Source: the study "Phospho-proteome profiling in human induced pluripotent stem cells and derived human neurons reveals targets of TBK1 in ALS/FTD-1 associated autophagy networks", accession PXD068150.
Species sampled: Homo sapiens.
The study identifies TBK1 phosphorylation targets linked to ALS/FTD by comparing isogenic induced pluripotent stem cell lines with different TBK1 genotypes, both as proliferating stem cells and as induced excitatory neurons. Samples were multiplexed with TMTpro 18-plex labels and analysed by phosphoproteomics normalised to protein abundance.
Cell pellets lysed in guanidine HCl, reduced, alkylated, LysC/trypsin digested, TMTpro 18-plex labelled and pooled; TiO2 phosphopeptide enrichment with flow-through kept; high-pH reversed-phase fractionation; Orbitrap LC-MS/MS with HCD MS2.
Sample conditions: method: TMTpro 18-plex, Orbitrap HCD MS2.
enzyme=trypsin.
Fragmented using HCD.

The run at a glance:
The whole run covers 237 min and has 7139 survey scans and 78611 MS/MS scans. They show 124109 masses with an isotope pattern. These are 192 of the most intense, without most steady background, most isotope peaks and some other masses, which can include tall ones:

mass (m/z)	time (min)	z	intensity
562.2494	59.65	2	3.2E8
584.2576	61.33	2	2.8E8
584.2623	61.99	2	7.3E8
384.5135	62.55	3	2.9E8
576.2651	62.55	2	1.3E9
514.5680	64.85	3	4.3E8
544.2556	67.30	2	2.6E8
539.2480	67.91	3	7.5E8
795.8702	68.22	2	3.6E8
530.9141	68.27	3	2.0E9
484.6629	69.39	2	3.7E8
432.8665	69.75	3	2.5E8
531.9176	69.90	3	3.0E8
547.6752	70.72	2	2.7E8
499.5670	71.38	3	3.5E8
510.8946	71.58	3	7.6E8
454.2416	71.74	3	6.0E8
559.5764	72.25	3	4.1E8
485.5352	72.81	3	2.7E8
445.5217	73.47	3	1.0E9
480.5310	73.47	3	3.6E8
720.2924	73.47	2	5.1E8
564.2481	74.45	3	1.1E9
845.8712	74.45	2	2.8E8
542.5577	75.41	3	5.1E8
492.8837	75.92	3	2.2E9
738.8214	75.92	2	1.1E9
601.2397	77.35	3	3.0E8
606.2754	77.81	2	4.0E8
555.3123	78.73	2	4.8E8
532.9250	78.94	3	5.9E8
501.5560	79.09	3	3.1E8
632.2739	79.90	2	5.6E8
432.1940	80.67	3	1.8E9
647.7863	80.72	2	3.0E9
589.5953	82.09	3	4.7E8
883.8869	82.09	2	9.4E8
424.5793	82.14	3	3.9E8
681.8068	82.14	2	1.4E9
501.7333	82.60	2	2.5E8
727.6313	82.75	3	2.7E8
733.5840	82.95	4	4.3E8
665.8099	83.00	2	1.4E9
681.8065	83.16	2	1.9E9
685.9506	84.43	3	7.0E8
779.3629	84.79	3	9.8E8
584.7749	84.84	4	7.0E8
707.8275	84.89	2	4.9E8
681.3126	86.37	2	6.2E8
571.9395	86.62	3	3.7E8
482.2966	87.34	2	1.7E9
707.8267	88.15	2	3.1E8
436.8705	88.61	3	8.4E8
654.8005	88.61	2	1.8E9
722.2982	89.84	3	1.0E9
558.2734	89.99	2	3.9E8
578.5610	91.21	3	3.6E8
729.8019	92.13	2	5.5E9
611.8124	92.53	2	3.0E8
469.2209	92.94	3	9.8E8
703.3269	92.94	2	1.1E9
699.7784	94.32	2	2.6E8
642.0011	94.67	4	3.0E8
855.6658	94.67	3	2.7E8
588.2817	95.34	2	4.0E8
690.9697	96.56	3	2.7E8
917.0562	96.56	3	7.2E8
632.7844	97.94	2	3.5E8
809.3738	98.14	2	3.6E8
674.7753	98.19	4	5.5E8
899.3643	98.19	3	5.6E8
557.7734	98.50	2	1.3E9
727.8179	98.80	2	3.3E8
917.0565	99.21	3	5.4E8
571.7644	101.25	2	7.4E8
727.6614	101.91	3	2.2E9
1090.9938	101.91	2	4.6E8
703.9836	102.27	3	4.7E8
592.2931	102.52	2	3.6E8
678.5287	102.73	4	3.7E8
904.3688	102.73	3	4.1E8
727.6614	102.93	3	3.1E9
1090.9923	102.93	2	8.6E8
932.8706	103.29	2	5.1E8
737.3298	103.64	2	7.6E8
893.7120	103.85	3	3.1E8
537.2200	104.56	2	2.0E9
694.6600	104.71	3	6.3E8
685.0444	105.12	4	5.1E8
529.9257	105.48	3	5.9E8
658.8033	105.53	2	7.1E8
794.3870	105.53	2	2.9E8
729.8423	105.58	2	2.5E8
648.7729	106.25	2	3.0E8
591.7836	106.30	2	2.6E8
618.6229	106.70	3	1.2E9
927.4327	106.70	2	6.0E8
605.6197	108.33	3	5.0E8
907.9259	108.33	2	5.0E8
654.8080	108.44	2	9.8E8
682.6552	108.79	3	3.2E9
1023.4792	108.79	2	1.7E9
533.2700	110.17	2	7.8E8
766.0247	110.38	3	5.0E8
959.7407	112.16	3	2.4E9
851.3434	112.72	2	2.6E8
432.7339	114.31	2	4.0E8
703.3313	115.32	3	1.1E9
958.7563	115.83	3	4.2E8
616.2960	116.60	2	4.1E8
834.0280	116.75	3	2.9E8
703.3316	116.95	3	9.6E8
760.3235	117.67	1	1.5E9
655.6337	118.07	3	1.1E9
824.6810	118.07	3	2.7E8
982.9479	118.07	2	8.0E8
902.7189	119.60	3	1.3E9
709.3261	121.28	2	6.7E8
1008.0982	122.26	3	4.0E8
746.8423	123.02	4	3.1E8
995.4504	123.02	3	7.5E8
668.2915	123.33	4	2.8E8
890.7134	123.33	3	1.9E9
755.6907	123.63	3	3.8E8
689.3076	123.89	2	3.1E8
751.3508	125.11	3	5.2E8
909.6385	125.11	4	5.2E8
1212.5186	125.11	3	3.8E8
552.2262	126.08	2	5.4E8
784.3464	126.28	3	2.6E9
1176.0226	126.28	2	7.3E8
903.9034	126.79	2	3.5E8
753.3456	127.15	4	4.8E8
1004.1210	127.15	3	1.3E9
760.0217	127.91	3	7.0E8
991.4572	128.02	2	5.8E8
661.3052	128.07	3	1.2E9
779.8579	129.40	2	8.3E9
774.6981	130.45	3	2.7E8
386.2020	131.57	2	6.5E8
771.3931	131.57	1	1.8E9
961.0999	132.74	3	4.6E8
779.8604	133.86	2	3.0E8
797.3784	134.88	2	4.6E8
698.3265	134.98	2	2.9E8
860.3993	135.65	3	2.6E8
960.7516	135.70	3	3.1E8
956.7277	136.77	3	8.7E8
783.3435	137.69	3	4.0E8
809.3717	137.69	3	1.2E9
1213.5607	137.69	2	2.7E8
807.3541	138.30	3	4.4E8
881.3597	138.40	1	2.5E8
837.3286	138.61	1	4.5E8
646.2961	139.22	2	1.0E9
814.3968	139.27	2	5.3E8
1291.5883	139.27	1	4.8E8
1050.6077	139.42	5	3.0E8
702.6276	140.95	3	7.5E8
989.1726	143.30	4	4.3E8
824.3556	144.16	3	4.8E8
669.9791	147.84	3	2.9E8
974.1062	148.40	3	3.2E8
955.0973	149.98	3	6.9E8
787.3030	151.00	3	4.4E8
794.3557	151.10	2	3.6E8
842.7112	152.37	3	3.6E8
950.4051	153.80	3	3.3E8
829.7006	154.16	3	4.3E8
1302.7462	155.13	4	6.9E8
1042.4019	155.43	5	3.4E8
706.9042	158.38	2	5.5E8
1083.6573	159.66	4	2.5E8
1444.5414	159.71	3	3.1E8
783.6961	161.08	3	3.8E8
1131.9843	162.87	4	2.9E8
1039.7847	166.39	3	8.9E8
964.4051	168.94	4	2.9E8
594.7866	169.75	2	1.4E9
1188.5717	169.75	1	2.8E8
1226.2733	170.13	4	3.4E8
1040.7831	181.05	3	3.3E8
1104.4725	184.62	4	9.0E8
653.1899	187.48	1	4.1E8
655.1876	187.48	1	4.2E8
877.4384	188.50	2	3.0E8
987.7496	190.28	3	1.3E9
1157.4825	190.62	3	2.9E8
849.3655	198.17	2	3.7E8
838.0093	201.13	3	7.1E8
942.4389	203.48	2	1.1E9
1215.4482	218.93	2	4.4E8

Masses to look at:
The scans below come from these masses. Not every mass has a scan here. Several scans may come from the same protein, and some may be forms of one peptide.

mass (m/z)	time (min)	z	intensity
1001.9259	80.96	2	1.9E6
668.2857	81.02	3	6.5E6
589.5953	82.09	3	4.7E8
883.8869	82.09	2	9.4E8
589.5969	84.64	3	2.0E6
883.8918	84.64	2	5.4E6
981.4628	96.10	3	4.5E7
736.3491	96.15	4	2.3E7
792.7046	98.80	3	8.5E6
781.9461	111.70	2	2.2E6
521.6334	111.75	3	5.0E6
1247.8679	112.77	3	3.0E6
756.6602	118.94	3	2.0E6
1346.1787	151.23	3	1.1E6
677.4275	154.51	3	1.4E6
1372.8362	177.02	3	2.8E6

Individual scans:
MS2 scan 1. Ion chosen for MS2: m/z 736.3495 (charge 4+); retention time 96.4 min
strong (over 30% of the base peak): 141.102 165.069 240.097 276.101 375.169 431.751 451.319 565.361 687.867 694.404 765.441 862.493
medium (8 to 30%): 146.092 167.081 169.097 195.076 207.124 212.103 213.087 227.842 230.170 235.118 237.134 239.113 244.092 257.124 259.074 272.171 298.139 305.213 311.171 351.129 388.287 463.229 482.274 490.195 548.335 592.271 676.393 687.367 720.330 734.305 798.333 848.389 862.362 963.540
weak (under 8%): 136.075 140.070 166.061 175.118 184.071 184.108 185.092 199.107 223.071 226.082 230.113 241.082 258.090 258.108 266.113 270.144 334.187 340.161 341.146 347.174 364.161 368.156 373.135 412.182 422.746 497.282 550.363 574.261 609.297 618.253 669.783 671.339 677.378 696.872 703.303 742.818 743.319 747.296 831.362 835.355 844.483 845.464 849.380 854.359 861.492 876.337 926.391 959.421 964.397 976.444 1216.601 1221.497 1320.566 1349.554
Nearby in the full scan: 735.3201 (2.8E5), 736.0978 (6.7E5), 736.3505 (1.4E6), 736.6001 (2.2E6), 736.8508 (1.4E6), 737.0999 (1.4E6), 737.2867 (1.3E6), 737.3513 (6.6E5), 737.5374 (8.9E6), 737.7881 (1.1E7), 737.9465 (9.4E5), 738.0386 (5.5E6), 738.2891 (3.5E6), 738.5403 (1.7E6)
Putative IDs: {"M[Oxidation]QVDQEEPHVEEQQQQTPAENK[TMTpro]": "99%"}
From: Heat shock 70 kDa protein 4 (HSPA4, P34932)
Assignments:
* 141.102 = internal PA-CO
* 169.097 = internal PA
* 199.107 = internal TP
* 207.124 = internal PH-CO
* 212.103 = b2-CH4SO
* 230.113 = internal QT
* 235.118 = internal PH
* 237.134 = internal HV
* 240.097 = internal QE-H2O
* 244.092 = internal DQ
* 257.124 = internal QQ
* 258.090 = b2-H2O
* 258.108 = internal QE
* 259.074 = b2-NH3
* 270.144 = internal TPA
* 276.101 = b2
* 298.139 = internal PAE
* 305.213 = cleaved tag
* 311.171 = b3-CH4SO
* 334.187 = internal PHV
* 347.174 = a3
* 364.161 = internal EPH
* 373.135 = internal DQE
* 375.169 = b3
* 412.182 = internal PAEN
* 422.746 = y5-H2O^2
* 431.751 = y5^2
* 451.319 = y1
* 463.229 = internal EPHV
* 482.274 = y6^2
* 490.195 = b4
* 548.335 = y2-NH3
* 565.361 = y2
* 592.271 = internal PHVEE
* 618.253 = b5
* 669.783 = b11^2
* 676.393 = y3-H2O
* 677.378 = y3-NH3
* 694.404 = y3
* 720.330 = internal PHVEEQ
* 734.305 = b12^2
* 747.296 = b6
* 765.441 = y4
* 798.333 = b13^2
* 844.483 = y5-H2O
* 845.464 = y5-NH3
* 862.362 = b14^2
* 862.493 = y5
* 876.337 = b7
* 926.391 = b15^2
* 963.540 = y6

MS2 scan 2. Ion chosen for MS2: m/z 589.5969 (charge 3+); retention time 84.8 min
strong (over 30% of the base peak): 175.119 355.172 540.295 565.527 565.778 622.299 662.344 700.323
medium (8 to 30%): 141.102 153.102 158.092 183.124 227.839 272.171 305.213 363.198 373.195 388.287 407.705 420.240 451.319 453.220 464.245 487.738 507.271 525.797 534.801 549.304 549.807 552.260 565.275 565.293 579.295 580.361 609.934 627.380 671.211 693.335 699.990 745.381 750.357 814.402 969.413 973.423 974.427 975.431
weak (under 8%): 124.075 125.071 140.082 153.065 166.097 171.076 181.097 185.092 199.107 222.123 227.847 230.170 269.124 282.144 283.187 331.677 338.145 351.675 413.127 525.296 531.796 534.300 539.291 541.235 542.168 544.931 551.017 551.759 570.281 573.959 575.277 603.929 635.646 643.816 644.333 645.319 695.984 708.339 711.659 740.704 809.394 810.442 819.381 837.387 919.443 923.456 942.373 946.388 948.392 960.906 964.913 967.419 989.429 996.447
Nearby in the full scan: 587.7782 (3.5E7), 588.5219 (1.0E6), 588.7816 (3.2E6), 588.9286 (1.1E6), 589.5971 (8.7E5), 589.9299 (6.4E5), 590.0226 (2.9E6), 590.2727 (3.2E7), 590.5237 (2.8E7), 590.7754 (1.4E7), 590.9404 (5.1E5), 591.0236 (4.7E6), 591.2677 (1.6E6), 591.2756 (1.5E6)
Putative IDs: {"[TMTpro]-DSDAGSST[Phospho]PTTSTR": "95%"}
From: SWI/SNF-related matrix-associated actin-dependent regulator of chromatin subfamily A member 4 (SMARCA4, P51532)
Assignments:
* 158.092 = y1-NH3
* 175.119 = y1
* 305.213 = cleaved tag
* 331.677 = y6^2
* 363.198 = y3
* 373.195 = y7-H3PO4^2
* 420.240 = b1
* 464.245 = y4
* 507.271 = b2
* 565.293 = y5
* 622.299 = b3
* 644.333 = y6-H2O
* 645.319 = y6-NH3
* 662.344 = y6
* 693.335 = b4
* 745.381 = y7-H3PO4
* 750.357 = b5
* 809.394 = a6
* 819.381 = b6-H2O
* 837.387 = b6
* 919.443 = y9-H3PO4

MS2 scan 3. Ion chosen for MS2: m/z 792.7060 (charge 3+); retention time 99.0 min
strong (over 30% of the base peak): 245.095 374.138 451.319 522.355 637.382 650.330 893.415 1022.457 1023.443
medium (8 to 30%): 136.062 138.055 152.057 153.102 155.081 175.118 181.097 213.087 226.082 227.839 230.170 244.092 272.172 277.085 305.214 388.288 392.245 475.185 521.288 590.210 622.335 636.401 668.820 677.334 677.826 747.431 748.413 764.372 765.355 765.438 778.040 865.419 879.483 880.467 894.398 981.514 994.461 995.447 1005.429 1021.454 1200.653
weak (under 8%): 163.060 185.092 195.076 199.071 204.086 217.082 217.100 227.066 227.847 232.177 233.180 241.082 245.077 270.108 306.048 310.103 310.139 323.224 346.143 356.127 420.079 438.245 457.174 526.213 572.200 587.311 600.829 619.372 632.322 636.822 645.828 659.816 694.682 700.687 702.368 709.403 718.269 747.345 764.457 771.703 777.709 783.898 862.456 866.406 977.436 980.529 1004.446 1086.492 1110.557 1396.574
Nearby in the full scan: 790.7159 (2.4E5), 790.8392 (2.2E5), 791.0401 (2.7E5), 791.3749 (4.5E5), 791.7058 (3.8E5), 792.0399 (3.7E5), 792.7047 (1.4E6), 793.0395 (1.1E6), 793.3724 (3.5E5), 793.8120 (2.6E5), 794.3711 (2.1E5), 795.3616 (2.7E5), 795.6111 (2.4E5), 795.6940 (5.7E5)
Putative IDs: {"[TMTpro]-SEENEEPM[Oxidation]ETDQN[Deamidated]AK[TMTpro]": "90%", "[TMTpro]-SEENEEPM[Oxidation]ETDQ[Deamidated]NAK[TMTpro]": "5%"}
From: Heat shock 70 kDa protein 4 (HSPA4, P34932)
Assignments (top candidate):
* 199.071 = internal TD-H2O
* 217.082 = internal TD
* 217.100 = internal PM[Oxidation]-CO
* 226.082 = internal EN-H2O
* 244.092 = internal EN
* 245.095 = internal PM[Oxidation]
* 277.085 = internal M[Oxidation]E
* 305.214 = cleaved tag
* 356.127 = internal EPM[Oxidation]-H2O
* 374.138 = internal EPM[Oxidation]
* 392.245 = b1
* 451.319 = y1
* 475.185 = internal PM[Oxidation]ET
* 521.288 = b2
* 522.355 = y2
* 590.210 = internal PM[Oxidation]ETD
* 619.372 = y3-H2O
* 622.335 = a3
* 632.322 = b3-H2O
* 637.382 = y3
* 645.828 = y9-CH4SO^2
* 650.330 = b3
* 668.820 = y9-H2O^2
* 677.826 = y9^2
* 718.269 = internal PM[Oxidation]ETDQ
* 747.345 = b4-NH3
* 747.431 = y4-H2O
* 748.413 = y4-NH3
* 764.372 = b4
* 765.438 = y4
* 862.456 = y5-H2O
* 865.419 = a5
* 880.467 = y5
* 893.415 = b5
* 981.514 = y6
* 994.461 = a6
* 1004.446 = b6-H2O
* 1005.429 = b6-NH3
* 1022.457 = b6
* 1110.557 = y7

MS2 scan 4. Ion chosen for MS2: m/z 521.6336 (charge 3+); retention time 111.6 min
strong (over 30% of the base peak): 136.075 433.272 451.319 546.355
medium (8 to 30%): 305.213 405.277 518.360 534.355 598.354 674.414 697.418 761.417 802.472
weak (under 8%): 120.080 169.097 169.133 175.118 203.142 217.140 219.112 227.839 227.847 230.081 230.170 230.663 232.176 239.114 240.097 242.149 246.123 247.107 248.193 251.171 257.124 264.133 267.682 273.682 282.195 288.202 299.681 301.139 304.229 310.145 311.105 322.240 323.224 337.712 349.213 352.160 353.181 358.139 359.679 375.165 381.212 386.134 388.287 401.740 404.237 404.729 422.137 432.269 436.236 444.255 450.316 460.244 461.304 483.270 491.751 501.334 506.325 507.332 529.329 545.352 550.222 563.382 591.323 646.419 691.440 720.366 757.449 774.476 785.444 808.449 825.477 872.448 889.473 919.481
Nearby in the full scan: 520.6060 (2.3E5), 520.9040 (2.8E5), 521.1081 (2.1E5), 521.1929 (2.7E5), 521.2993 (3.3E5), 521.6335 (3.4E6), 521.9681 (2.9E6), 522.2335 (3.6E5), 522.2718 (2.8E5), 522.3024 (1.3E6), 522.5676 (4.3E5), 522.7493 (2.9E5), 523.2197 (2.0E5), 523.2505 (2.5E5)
Putative IDs: {"[TMTpro]-QIQQYM[Oxidation]K[TMTpro]": "99%"}
From: Heat shock 70 kDa protein 4 (HSPA4, P34932)
Assignments:
* 136.075 = imm. Y
* 242.149 = internal IQ
* 257.124 = internal QQ
* 267.682 = y2-CH4SO^2
* 299.681 = y2^2
* 305.213 = cleaved tag
* 311.105 = internal YM[Oxidation]
* 349.213 = y3-CH4SO^2
* 381.212 = y3^2
* 405.277 = a1
* 433.272 = b1
* 451.319 = y1
* 518.360 = a2
* 529.329 = b2-NH3
* 534.355 = y2-CH4SO
* 546.355 = b2
* 598.354 = y2
* 646.419 = a3
* 674.414 = b3
* 697.418 = y3-CH4SO
* 761.417 = y3
* 774.476 = a4
* 785.444 = b4-NH3
* 802.472 = b4
* 825.477 = y4-CH4SO
* 872.448 = y4-NH3
* 889.473 = y4

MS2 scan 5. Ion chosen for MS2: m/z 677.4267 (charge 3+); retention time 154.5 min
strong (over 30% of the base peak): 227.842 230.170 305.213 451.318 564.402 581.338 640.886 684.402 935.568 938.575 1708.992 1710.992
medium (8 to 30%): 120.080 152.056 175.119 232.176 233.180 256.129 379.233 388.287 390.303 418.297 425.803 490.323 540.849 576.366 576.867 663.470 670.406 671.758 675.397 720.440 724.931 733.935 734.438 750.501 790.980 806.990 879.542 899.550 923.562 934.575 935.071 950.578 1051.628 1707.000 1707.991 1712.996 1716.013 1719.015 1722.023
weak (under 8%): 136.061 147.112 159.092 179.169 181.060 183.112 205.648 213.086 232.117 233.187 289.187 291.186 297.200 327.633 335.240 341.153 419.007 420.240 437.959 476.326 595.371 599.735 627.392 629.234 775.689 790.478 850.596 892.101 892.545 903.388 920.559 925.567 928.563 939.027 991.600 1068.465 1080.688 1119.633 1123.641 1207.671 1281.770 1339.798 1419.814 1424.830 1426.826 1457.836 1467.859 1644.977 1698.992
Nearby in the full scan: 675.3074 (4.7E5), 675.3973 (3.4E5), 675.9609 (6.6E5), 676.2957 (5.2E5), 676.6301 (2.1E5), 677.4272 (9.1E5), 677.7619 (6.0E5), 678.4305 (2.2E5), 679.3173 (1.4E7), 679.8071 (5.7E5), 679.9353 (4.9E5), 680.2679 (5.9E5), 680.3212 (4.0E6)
Putative IDs: {"[TMTpro]-LK[TMTpro]ETAESVLK[TMTpro]": "99%"}
From: Heat shock 70 kDa protein 4 (HSPA4, P34932)
Assignments:
* 305.213 = cleaved tag
* 390.303 = a1
* 418.297 = b1
* 425.803 = b2^2
* 451.318 = y1
* 490.323 = b3^2
* 540.849 = b4^2
* 564.402 = y2
* 576.366 = b5^2
* 576.867 = b5^2 isotope
* 640.886 = b6^2
* 663.470 = y3
* 675.397 = b7-H2O^2
* 684.402 = b7^2
* 724.931 = b8-H2O^2
* 733.935 = b8^2
* 734.438 = internal K[TMTpro]ETA
* 750.501 = y4
* 790.478 = b9^2
* 806.990 = y9^2
* 850.596 = b2
* 879.542 = y5
* 950.578 = y6
* 1051.628 = y7
* 1080.688 = b4

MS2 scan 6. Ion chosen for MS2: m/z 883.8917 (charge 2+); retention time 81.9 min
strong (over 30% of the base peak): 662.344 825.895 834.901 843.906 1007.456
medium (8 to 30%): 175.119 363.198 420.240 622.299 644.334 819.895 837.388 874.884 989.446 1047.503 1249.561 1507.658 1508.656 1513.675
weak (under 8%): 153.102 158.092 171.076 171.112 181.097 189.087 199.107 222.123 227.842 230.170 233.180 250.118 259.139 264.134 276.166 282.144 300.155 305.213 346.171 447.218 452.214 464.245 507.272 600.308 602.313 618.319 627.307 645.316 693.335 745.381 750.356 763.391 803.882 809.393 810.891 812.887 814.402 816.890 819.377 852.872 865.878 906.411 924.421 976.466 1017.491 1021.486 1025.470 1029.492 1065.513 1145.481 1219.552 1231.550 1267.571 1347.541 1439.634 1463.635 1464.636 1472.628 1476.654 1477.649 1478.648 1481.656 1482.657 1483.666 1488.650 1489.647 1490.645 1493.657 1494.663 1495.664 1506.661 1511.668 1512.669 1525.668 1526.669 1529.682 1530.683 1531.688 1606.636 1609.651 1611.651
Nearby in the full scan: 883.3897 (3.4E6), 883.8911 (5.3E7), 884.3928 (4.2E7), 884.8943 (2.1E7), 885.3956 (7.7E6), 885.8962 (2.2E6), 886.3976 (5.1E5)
The same neutral mass as scan 2, at another charge, but 3 min earlier. Shared peaks include that scan's b3, b4, b5, b6, y1, y3, y4 and y6.
Putative IDs: {"[TMTpro]-DSDAGSST[Phospho]PTTSTR": "90%", "[TMTpro]-DSDAGSS[Phospho]TPTTSTR": "5%"}
From: SWI/SNF-related matrix-associated actin-dependent regulator of chromatin subfamily A member 4 (SMARCA4, P51532)
Assignments (top candidate):
* 158.092 = y1-NH3
* 171.076 = internal TS-H2O
* 171.112 = internal PT-CO
* 175.119 = y1
* 181.097 = internal PT-H2O
* 189.087 = internal TS
* 199.107 = internal PT
* 259.139 = y2-NH3
* 276.166 = y2
* 282.144 = internal PTT-H2O
* 300.155 = internal PTT
* 305.213 = cleaved tag
* 346.171 = y3-NH3
* 363.198 = y3
* 420.240 = b1
* 447.218 = y4-NH3
* 464.245 = y4
* 507.272 = b2
* 622.299 = b3
* 644.334 = y6-H2O
* 645.316 = y6-NH3
* 662.344 = y6
* 693.335 = b4
* 745.381 = y7-H3PO4
* 750.356 = b5
* 809.393 = a6
* 819.377 = b6-H2O
* 834.901 = prec-H3PO4^2
* 837.388 = b6
* 874.884 = prec-H2O^2
* 906.411 = b7-H2O
* 924.421 = b7
* 976.466 = y10-H3PO4
* 1007.456 = b8-H3PO4
* 1047.503 = y11-H3PO4
* 1145.481 = y11
* 1249.561 = y13-H3PO4
* 1347.541 = y13

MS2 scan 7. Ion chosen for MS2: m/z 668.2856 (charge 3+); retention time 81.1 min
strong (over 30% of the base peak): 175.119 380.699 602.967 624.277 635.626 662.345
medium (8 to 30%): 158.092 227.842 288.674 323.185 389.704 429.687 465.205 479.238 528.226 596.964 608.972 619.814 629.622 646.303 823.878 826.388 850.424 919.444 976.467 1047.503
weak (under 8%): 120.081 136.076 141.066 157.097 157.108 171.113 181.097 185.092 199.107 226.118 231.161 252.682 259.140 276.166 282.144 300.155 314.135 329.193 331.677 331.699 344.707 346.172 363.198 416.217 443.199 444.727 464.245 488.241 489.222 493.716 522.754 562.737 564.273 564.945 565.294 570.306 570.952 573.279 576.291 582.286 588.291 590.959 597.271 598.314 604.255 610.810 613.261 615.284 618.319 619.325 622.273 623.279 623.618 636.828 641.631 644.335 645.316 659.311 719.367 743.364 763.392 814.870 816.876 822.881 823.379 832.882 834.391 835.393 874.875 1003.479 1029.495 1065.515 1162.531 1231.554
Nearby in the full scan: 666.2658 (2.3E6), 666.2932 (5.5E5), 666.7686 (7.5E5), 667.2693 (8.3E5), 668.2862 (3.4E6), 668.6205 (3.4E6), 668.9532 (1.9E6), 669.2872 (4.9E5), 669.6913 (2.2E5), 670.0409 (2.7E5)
Relative to scan 2, this peptide measures about 236.07 Da heavier. Recurring here: that scan's y1, y3, y4, y5, y6 and y6^2.
Putative IDs: {"[TMTpro]-RDS[Phospho]DAGS[Phospho]STPTTSTR": "98%"}
From: SWI/SNF-related matrix-associated actin-dependent regulator of chromatin subfamily A member 4 (SMARCA4, P51532)
Assignments:
* 157.108 = y1-H2O
* 158.092 = y1-NH3
* 171.113 = internal TP-CO
* 175.119 = y1
* 181.097 = internal TP-H2O
* 199.107 = internal TP
* 231.161 = b1^2
* 259.140 = y2-NH3
* 276.166 = y2
* 282.144 = internal TPT-H2O
* 288.674 = b2^2
* 300.155 = internal TPT
* 323.185 = b3-H3PO4^2
* 331.677 = y6^2
* 346.172 = y3-NH3
* 363.198 = y3
* 380.699 = b4-H3PO4^2
* 416.217 = b5-H3PO4^2
* 429.687 = b4^2
* 444.727 = b6-H3PO4^2
* 464.245 = y4
* 465.205 = b5^2
* 493.716 = b6^2
* 528.226 = b7-H3PO4^2
* 565.294 = y5
* 635.626 = prec-H3PO4^3
* 644.335 = y6-H2O
* 645.316 = y6-NH3
* 662.345 = y6
* 763.392 = y7
* 850.424 = y8
* 919.444 = y9-H3PO4
* 976.467 = y10-H3PO4
* 1047.503 = y11-H3PO4
* 1162.531 = y12-H3PO4

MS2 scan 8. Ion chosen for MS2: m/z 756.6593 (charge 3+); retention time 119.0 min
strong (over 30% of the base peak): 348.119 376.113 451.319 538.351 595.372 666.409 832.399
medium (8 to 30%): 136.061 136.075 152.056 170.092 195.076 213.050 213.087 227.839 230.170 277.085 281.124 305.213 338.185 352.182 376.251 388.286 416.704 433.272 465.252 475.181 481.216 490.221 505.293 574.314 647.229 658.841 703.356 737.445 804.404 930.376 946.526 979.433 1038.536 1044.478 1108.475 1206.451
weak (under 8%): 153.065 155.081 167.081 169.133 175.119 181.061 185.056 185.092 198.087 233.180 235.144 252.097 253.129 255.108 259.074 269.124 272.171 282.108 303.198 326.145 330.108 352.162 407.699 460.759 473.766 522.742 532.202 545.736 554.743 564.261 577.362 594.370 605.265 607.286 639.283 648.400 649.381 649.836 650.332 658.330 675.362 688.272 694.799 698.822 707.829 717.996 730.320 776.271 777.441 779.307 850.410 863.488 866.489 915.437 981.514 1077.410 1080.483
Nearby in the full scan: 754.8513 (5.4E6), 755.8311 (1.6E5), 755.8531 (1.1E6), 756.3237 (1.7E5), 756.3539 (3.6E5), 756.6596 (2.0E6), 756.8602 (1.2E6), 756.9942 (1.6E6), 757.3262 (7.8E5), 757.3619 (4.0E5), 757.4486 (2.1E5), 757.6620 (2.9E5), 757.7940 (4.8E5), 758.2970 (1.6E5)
Putative IDs: {"[TMTpro]-AES[Phospho]EEM[Oxidation]ETS[Phospho]QAGSK[TMTpro]": "95%"}
From: Heat shock 70 kDa protein 4 (HSPA4, P34932)
Assignments:
* 305.213 = cleaved tag
* 376.251 = b1
* 451.319 = y1
* 505.293 = b2
* 538.351 = y2
* 574.314 = b3-H3PO4
* 577.362 = y3-H2O
* 595.372 = y3
* 648.400 = y4-H2O
* 649.381 = y4-NH3
* 666.409 = y4
* 703.356 = b4-H3PO4
* 777.441 = y5-NH3
* 832.399 = b5-H3PO4
* 863.488 = y6-H3PO4
* 930.376 = b5
* 979.433 = b6-H3PO4
* 1077.410 = b6
* 1108.475 = b7-H3PO4
* 1206.451 = b7

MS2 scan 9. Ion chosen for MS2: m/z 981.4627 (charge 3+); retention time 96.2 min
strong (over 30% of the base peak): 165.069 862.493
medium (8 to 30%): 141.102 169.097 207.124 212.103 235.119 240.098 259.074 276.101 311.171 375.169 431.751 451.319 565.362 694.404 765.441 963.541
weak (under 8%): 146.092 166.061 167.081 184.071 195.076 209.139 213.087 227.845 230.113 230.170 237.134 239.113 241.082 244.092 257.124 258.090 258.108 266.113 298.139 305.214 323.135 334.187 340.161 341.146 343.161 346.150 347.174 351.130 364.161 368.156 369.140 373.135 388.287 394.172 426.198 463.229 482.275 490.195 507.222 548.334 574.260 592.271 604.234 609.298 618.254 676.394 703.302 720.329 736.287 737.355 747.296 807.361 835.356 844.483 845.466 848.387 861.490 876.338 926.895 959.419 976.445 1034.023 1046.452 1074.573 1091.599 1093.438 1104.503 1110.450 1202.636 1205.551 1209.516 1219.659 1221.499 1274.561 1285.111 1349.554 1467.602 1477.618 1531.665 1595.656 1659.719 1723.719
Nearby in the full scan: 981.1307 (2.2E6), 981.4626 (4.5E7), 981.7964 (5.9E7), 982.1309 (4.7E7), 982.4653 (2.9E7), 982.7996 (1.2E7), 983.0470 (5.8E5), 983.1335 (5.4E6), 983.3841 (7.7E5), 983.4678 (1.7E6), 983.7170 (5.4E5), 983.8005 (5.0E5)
The same neutral mass as scan 1, in a different charge state and at about the same time. Recurring here: scan 1's y1, y2, y3, y4, y5, y5^2, y6 and y6^2.
Putative IDs: {"M[Oxidation]QVDQEEPHVEEQQQQTPAENK[TMTpro]": "99%"}
From: Heat shock 70 kDa protein 4 (HSPA4, P34932)
Assignments:
* 141.102 = internal PA-CO
* 169.097 = internal PA
* 207.124 = internal PH-CO
* 209.139 = internal HV-CO
* 212.103 = b2-CH4SO
* 230.113 = internal QT
* 235.119 = internal PH
* 237.134 = internal HV
* 240.098 = internal QE-H2O
* 244.092 = internal DQ
* 257.124 = internal QQ
* 258.090 = b2-H2O
* 258.108 = internal QE
* 259.074 = b2-NH3
* 276.101 = b2
* 298.139 = internal PAE
* 305.214 = cleaved tag
* 311.171 = b3-CH4SO
* 334.187 = internal PHV
* 343.161 = internal QVD
* 346.150 = internal EPH-H2O
* 347.174 = a3
* 364.161 = internal EPH
* 373.135 = internal DQE
* 375.169 = b3
* 426.198 = b4-CH4SO
* 431.751 = y5^2
* 451.319 = y1
* 463.229 = internal EPHV
* 482.275 = y6^2
* 490.195 = b4
* 548.334 = y2-NH3
* 565.362 = y2
* 592.271 = internal PHVEE
* 618.254 = b5
* 676.394 = y3-H2O
* 694.404 = y3
* 720.329 = internal PHVEEQ
* 747.296 = b6
* 765.441 = y4
* 844.483 = y5-H2O
* 845.466 = y5-NH3
* 862.493 = y5
* 876.338 = b7
* 963.541 = y6
* 1034.023 = y15^2
* 1046.452 = b9-CH4SO
* 1074.573 = y7-NH3
* 1091.599 = y7
* 1110.450 = b9
* 1202.636 = y8-NH3
* 1209.516 = b10
* 1219.659 = y8
* 1274.561 = b11-CH4SO
* 1467.602 = b12
* 1531.665 = b13-CH4SO
* 1595.656 = b13
* 1659.719 = b14-CH4SO
* 1723.719 = b14

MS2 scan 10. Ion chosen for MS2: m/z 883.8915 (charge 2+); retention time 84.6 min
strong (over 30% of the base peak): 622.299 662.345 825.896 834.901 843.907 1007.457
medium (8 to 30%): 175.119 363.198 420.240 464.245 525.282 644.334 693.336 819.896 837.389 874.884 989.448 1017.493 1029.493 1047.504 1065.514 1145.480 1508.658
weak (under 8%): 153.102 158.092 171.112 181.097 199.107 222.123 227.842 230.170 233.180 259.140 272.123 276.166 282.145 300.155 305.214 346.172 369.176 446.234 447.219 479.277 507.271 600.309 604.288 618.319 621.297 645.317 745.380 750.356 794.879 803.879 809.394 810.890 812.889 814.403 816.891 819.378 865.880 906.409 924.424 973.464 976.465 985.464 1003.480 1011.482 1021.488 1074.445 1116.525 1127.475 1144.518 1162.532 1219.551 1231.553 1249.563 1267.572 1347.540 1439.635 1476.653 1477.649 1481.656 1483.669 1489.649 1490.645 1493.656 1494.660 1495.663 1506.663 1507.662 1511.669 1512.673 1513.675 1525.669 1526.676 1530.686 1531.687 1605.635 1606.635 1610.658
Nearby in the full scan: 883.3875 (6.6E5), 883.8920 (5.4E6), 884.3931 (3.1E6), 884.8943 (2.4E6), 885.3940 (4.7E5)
The same precursor as scan 6, but 3 min later. The peaks in common include that scan's b7, y1, y2, y3, y4, y6, y11 and y13.
Putative IDs: {"[TMTpro]-DSDAGSST[Phospho]PTTSTR": "98%"}
From: SWI/SNF-related matrix-associated actin-dependent regulator of chromatin subfamily A member 4 (SMARCA4, P51532)
Assignments:
* 158.092 = y1-NH3
* 171.112 = internal PT-CO
* 175.119 = y1
* 181.097 = internal PT-H2O
* 199.107 = internal PT
* 259.140 = y2-NH3
* 276.166 = y2
* 282.145 = internal PTT-H2O
* 300.155 = internal PTT
* 305.214 = cleaved tag
* 346.172 = y3-NH3
* 363.198 = y3
* 420.240 = b1
* 446.234 = y4-H2O
* 447.219 = y4-NH3
* 464.245 = y4
* 479.277 = a2
* 507.271 = b2
* 604.288 = b3-H2O
* 622.299 = b3
* 644.334 = y6-H2O
* 645.317 = y6-NH3
* 662.345 = y6
* 693.336 = b4
* 745.380 = y7-H3PO4
* 750.356 = b5
* 809.394 = a6
* 819.378 = b6-H2O
* 834.901 = prec-H3PO4^2
* 837.389 = b6
* 874.884 = prec-H2O^2
* 906.409 = b7-H2O
* 924.424 = b7
* 976.465 = y10-H3PO4
* 1007.457 = b8-H3PO4
* 1047.504 = y11-H3PO4
* 1074.445 = y10
* 1127.475 = y11-H2O
* 1145.480 = y11
* 1162.532 = y12-H3PO4
* 1249.563 = y13-H3PO4
* 1347.540 = y13

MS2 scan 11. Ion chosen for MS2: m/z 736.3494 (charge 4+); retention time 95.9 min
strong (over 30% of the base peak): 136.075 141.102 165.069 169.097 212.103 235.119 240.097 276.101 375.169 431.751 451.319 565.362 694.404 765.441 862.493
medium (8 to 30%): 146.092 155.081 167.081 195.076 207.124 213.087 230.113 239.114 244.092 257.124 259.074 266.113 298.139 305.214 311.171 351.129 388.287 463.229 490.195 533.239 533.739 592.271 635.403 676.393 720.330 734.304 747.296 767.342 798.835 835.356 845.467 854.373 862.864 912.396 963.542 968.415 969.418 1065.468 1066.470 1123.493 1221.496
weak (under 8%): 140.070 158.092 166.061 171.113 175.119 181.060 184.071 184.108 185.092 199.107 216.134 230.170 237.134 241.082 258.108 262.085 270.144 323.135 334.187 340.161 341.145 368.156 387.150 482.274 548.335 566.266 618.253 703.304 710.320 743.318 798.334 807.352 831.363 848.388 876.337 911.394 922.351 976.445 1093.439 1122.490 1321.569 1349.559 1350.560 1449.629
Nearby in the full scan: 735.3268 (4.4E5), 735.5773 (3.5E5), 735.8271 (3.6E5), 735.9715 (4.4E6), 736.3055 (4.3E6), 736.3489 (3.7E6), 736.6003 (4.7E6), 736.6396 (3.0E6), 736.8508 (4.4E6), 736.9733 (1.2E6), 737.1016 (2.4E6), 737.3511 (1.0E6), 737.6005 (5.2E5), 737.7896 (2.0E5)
Same precursor as scan 1. Shared peaks include that scan's y1, y2, y3, y4, y5, y5^2, y6 and y6^2.
Putative IDs: {"M[Oxidation]QVDQEEPHVEEQQQQTPAENK[TMTpro]": "99%"}
From: Heat shock 70 kDa protein 4 (HSPA4, P34932)
Assignments:
* 212.103 = b2-CH4SO
* 259.074 = b2-NH3
* 270.144 = internal TPA
* 276.101 = b2
* 298.139 = internal PAE
* 305.214 = cleaved tag
* 311.171 = b3-CH4SO
* 334.187 = internal PHV
* 375.169 = b3
* 387.150 = internal QEE
* 431.751 = y5^2
* 451.319 = y1
* 463.229 = internal EPHV
* 482.274 = y6^2
* 490.195 = b4
* 548.335 = y2-NH3
* 565.362 = y2
* 592.271 = internal PHVEE
* 618.253 = b5
* 676.393 = y3-H2O
* 694.404 = y3
* 720.330 = internal PHVEEQ
* 734.304 = b12^2
* 747.296 = b6
* 765.441 = y4
* 798.334 = b13^2
* 845.467 = y5-NH3
* 862.493 = y5
* 876.337 = b7
* 963.542 = y6

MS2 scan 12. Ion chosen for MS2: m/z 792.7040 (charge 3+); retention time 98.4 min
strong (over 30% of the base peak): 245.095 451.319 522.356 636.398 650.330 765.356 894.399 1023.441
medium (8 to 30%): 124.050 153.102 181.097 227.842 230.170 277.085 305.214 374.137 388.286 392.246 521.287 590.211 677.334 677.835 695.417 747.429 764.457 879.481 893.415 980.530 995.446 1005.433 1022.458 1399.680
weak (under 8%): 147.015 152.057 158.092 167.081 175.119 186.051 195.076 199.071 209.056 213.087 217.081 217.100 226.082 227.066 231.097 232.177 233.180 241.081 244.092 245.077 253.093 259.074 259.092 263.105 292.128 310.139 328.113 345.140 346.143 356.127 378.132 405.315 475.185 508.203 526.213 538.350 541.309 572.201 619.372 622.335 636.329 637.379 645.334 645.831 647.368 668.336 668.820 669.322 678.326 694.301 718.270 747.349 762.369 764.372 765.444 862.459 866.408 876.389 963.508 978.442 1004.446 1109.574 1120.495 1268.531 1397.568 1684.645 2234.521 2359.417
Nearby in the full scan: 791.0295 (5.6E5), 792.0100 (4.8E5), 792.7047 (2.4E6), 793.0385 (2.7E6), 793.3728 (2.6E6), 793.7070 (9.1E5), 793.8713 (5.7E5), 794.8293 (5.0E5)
Same precursor as scan 3. A modification may sit on another residue here, which would move the fragments between the two sites. Recurring here: scan 3's b1, b2, b3, y1 and y2.
Putative IDs: {"[TMTpro]-SEEN[Deamidated]EEPM[Oxidation]ETDQNAK[TMTpro]": "98%"}
From: Heat shock 70 kDa protein 4 (HSPA4, P34932)
Assignments:
* 199.071 = internal TD-H2O
* 213.087 = internal ET-H2O
* 217.081 = internal TD
* 217.100 = internal PM[Oxidation]-CO
* 227.066 = internal EN[Deamidated]-H2O
* 231.097 = internal ET
* 241.081 = internal EE-H2O
* 244.092 = internal DQ
* 245.077 = internal EN[Deamidated]
* 245.095 = internal PM[Oxidation]
* 259.074 = internal M[Oxidation]E-H2O
* 259.092 = internal EE
* 277.085 = internal M[Oxidation]E
* 305.214 = cleaved tag
* 345.140 = internal TDQ
* 356.127 = internal EPM[Oxidation]-H2O
* 374.137 = internal EPM[Oxidation]
* 378.132 = internal M[Oxidation]ET
* 392.246 = b1
* 451.319 = y1
* 475.185 = internal PM[Oxidation]ET
* 521.287 = b2
* 522.356 = y2
* 590.211 = internal PM[Oxidation]ETD
* 619.372 = y3-NH3
* 622.335 = a3
* 636.398 = y3
* 645.334 = y9-CH4SO^2
* 650.330 = b3
* 668.820 = y9-NH3^2
* 669.322 = y9-NH3^2 isotope
* 677.334 = y9^2
* 677.835 = y9^2 isotope
* 718.270 = internal PM[Oxidation]ETDQ
* 747.349 = b4-H2O
* 747.429 = y4-NH3
* 764.457 = y4
* 765.356 = b4
* 862.459 = y5-NH3
* 866.408 = a5
* 876.389 = b5-H2O
* 879.481 = y5
* 894.399 = b5
* 963.508 = y6-NH3
* 980.530 = y6
* 995.446 = a6
* 1005.433 = b6-H2O
* 1023.441 = b6
* 1109.574 = y7
* 1120.495 = b7

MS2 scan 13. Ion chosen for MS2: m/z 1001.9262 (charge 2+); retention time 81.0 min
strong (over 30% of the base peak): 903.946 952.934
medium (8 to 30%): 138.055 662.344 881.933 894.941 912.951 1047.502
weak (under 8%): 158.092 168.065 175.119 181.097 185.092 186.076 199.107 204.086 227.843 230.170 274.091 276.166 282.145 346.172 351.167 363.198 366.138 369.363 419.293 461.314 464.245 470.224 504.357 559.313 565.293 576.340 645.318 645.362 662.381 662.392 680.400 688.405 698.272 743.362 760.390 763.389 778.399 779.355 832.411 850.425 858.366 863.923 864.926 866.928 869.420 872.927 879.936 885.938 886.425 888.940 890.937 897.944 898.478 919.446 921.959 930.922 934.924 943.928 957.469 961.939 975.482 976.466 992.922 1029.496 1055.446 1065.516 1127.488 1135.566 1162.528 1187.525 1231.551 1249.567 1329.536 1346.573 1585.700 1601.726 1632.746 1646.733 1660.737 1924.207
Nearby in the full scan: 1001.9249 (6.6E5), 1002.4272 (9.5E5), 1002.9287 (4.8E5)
The same neutral mass as scan 7, at another charge and at about the same time. Recurring here: scan 7's y1, y2, y3, y4, y5, y6, y7 and y8.
Putative IDs: {"[TMTpro]-RDS[Phospho]DAGS[Phospho]STPTTSTR": "75%", "[TMTpro]-RDS[Phospho]DAGSS[Phospho]TPTTSTR": "20%"}
From: SWI/SNF-related matrix-associated actin-dependent regulator of chromatin subfamily A member 4 (SMARCA4, P51532)
Assignments (top candidate):
* 158.092 = y1-NH3
* 175.119 = y1
* 276.166 = y2
* 346.172 = y3-NH3
* 363.198 = y3
* 461.314 = b1
* 464.245 = y4
* 559.313 = b2-NH3
* 565.293 = y5
* 576.340 = b2
* 645.318 = y6-NH3
* 645.362 = b3-H3PO4
* 662.344 = y6
* 760.390 = b4-H3PO4
* 763.389 = y7
* 832.411 = y8-H2O
* 850.425 = y8
* 858.366 = b4
* 919.446 = y9-H3PO4
* 952.934 = prec-H3PO4^2
* 976.466 = y10-H3PO4
* 992.922 = prec-H2O^2
* 1047.502 = y11-H3PO4
* 1055.446 = b7-H3PO4
* 1162.528 = y12-H3PO4
* 1329.536 = y13-H3PO4

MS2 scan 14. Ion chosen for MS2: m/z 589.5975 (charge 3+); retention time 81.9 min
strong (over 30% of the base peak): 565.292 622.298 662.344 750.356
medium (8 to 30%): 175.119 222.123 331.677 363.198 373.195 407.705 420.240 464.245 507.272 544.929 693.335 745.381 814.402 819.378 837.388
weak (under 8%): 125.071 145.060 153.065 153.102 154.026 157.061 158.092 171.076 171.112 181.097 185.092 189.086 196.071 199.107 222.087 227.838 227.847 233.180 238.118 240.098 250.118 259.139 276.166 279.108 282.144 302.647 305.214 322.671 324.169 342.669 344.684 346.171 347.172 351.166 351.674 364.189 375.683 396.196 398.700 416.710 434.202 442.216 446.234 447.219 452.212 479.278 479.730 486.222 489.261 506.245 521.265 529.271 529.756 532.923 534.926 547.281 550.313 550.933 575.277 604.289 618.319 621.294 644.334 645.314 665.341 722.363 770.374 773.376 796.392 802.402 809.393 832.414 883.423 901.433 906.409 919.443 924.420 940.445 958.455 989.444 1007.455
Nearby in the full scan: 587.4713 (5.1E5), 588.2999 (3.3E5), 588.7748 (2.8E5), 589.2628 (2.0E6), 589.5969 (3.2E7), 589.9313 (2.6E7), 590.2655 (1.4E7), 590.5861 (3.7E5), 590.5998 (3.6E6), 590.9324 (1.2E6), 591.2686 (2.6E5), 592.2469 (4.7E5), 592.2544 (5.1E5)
Same precursor as scan 2, but 3 min earlier. Recurring here: that scan's b5, b6, y1, y3, y4, y5, y6 and y6^2.
Putative IDs: {"[TMTpro]-DSDAGSST[Phospho]PTTSTR": "99%"}
From: SWI/SNF-related matrix-associated actin-dependent regulator of chromatin subfamily A member 4 (SMARCA4, P51532)
Assignments:
* 145.060 = internal GS
* 158.092 = y1-NH3
* 171.076 = internal TS-H2O
* 171.112 = internal PT-CO
* 175.119 = y1
* 181.097 = internal PT-H2O
* 189.086 = internal TS
* 199.107 = internal PT
* 259.139 = y2-NH3
* 276.166 = y2
* 305.214 = cleaved tag
* 322.671 = y6-H2O^2
* 331.677 = y6^2
* 346.171 = y3-NH3
* 363.198 = y3
* 373.195 = y7-H3PO4^2
* 416.710 = y8-H3PO4^2
* 420.240 = b1
* 446.234 = y4-H2O
* 447.219 = y4-NH3
* 464.245 = y4
* 479.278 = a2
* 489.261 = b2-H2O
* 507.272 = b2
* 547.281 = y5-H2O
* 565.292 = y5
* 604.289 = b3-H2O
* 622.298 = b3
* 644.334 = y6-H2O
* 645.314 = y6-NH3
* 662.344 = y6
* 665.341 = a4
* 693.335 = b4
* 722.363 = a5
* 745.381 = y7-H3PO4
* 750.356 = b5
* 809.393 = a6
* 819.378 = b6-H2O
* 832.414 = y8-H3PO4
* 837.388 = b6
* 906.409 = b7-H2O
* 919.443 = y9-H3PO4
* 924.420 = b7
* 1007.455 = b8-H3PO4

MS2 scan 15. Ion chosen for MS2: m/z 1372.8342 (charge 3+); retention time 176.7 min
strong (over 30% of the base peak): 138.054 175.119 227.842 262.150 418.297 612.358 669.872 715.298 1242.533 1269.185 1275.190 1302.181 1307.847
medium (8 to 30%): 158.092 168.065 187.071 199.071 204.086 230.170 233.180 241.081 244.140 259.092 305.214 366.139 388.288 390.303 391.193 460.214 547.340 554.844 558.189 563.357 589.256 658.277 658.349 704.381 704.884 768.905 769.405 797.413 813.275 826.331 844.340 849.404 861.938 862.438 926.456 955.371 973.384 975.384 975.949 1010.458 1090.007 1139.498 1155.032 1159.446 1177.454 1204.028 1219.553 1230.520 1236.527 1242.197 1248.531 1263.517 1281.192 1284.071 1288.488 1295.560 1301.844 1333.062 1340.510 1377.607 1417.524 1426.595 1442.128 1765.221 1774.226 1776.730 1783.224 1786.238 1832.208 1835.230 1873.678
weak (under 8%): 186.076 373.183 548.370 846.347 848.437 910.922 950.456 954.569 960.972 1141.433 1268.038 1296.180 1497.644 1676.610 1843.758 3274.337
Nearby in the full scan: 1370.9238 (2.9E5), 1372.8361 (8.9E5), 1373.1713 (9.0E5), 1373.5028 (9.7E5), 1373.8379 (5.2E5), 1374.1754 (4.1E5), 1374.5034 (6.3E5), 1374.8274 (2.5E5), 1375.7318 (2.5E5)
Putative IDs: {"[TMTpro]-IEK[TMTpro]EDDS[Phospho]EGEES[Phospho]EEEEEGEEEGS[Phospho]ES[Phospho]ESR": "95%"}
From: SWI/SNF-related matrix-associated actin-dependent regulator of chromatin subfamily A member 4 (SMARCA4, P51532)
Assignments:
* 158.092 = y1-NH3
* 175.119 = y1
* 244.140 = y2-H2O
* 262.150 = y2
* 305.214 = cleaved tag
* 373.183 = y3-H2O
* 390.303 = a1
* 391.193 = y3
* 418.297 = b1
* 460.214 = y4-H3PO4
* 547.340 = b2
* 554.844 = b4^2
* 558.189 = y4
* 589.256 = y5-H3PO4
* 612.358 = b5^2
* 669.872 = b6^2
* 704.381 = b7-H3PO4^2
* 704.884 = b7-H3PO4^2 isotope
* 768.905 = b8-H3PO4^2
* 769.405 = b8-H3PO4^2 isotope
* 797.413 = b9-H3PO4^2
* 813.275 = y7-H3PO4
* 861.938 = b10-H3PO4^2
* 862.438 = b10-H3PO4^2 isotope
* 910.922 = b10^2
* 926.456 = b11-H3PO4^2
* 1268.038 = b16-H3PO4^2

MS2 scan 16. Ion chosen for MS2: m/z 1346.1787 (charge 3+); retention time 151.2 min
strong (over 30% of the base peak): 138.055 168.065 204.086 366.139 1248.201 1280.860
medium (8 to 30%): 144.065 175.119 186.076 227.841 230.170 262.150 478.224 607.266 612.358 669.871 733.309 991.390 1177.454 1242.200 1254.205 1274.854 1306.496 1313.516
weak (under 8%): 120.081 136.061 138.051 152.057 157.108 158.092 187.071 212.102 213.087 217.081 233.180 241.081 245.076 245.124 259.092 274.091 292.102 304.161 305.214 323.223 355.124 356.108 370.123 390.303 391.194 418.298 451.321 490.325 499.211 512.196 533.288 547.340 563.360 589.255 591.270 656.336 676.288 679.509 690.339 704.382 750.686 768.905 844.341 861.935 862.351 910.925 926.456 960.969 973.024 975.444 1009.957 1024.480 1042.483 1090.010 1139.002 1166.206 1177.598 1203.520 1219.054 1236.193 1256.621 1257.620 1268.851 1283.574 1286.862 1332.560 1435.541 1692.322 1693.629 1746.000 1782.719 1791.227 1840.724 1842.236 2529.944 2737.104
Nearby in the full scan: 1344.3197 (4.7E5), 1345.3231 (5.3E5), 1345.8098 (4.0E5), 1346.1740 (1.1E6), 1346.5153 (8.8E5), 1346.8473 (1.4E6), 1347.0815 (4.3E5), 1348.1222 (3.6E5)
Relative to scan 15, this peptide measures about 79.97 Da lighter. The peaks in common include that scan's b1, b2, b5^2, b6^2, b10^2, y1, y2 and y3. Shifted by that mass: that scan's y4 to 478.224.
Putative IDs: {"[TMTpro]-IEK[TMTpro]EDDS[Phospho]EGEES[Phospho]EEEEEGEEEGS[Phospho]ESESR": "98%"}
From: SWI/SNF-related matrix-associated actin-dependent regulator of chromatin subfamily A member 4 (SMARCA4, P51532)
Assignments:
* 157.108 = y1-H2O
* 158.092 = y1-NH3
* 175.119 = y1
* 245.124 = y2-NH3
* 262.150 = y2
* 305.214 = cleaved tag
* 390.303 = a1
* 391.194 = y3
* 418.298 = b1
* 478.224 = y4
* 490.325 = b3^2
* 547.340 = b2
* 589.255 = y5-H2O
* 607.266 = y5
* 612.358 = b5^2
* 669.871 = b6^2
* 676.288 = y6-H3PO4
* 704.382 = b7-H3PO4^2
* 733.309 = y7-H3PO4
* 768.905 = b8-H3PO4^2
* 861.935 = b10-H3PO4^2
* 862.351 = y8-H3PO4
* 910.925 = b10^2
* 926.456 = b11-H3PO4^2
* 975.444 = b11^2
* 991.390 = y9-H3PO4
* 1009.957 = b12-H3PO4^2
* 1139.002 = b14-H3PO4^2
* 1177.454 = y11-H3PO4
* 1203.520 = b15-H3PO4^2
* 1306.496 = y12-H3PO4
* 1313.516 = prec-H3PO4^3
* 1332.560 = b17-H3PO4^2
* 1435.541 = y13-H3PO4
* 1693.629 = y15-H3PO4

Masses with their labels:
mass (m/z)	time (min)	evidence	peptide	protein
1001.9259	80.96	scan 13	[TMTpro]-RDS[Phospho]DAGS[Phospho]STPTTSTR (site uncertain)	SMARCA4
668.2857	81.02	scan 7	[TMTpro]-RDS[Phospho]DAGS[Phospho]STPTTSTR	SMARCA4
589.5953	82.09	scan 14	[TMTpro]-DSDAGSST[Phospho]PTTSTR	SMARCA4
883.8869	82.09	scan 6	[TMTpro]-DSDAGSST[Phospho]PTTSTR (site uncertain)	SMARCA4
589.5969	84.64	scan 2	[TMTpro]-DSDAGSST[Phospho]PTTSTR	SMARCA4
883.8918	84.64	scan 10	[TMTpro]-DSDAGSST[Phospho]PTTSTR	SMARCA4
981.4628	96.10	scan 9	M[Oxidation]QVDQEEPHVEEQQQQTPAENK[TMTpro]	HSPA4
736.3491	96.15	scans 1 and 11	M[Oxidation]QVDQEEPHVEEQQQQTPAENK[TMTpro]	HSPA4
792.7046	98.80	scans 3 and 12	[TMTpro]-SEEN[Deamidated]EEPM[Oxidation]ETDQNAK[TMTpro]	HSPA4
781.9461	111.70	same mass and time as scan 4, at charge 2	[TMTpro]-QIQQYM[Oxidation]K[TMTpro]	HSPA4
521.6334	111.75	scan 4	[TMTpro]-QIQQYM[Oxidation]K[TMTpro]	HSPA4
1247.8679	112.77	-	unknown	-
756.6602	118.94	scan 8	[TMTpro]-AES[Phospho]EEM[Oxidation]ETS[Phospho]QAGSK[TMTpro]	HSPA4
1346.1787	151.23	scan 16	[TMTpro]-IEK[TMTpro]EDDS[Phospho]EGEES[Phospho]EEEEEGEEEGS[Phospho]ESESR	SMARCA4
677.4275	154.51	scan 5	[TMTpro]-LK[TMTpro]ETAESVLK[TMTpro]	HSPA4
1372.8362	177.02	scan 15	[TMTpro]-IEK[TMTpro]EDDS[Phospho]EGEES[Phospho]EEEEEGEEEGS[Phospho]ES[Phospho]ESR	SMARCA4

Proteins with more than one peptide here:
- Scans 1, 3, 4, 5, 8, 9, 11 and 12: 5 peptides of Heat shock 70 kDa protein 4 (HSPA4, P34932). These scans cover residues 125-134, 503-517, 522-557 and 705-711 of its 840 residues.
- Scans 2, 6, 7, 10, 13, 14, 15 and 16: 3 peptides of SWI/SNF-related matrix-associated actin-dependent regulator of chromatin subfamily A member 4 (SMARCA4, P51532). These scans cover residues 1415-1429 and 1564-1591 of its 1647 residues.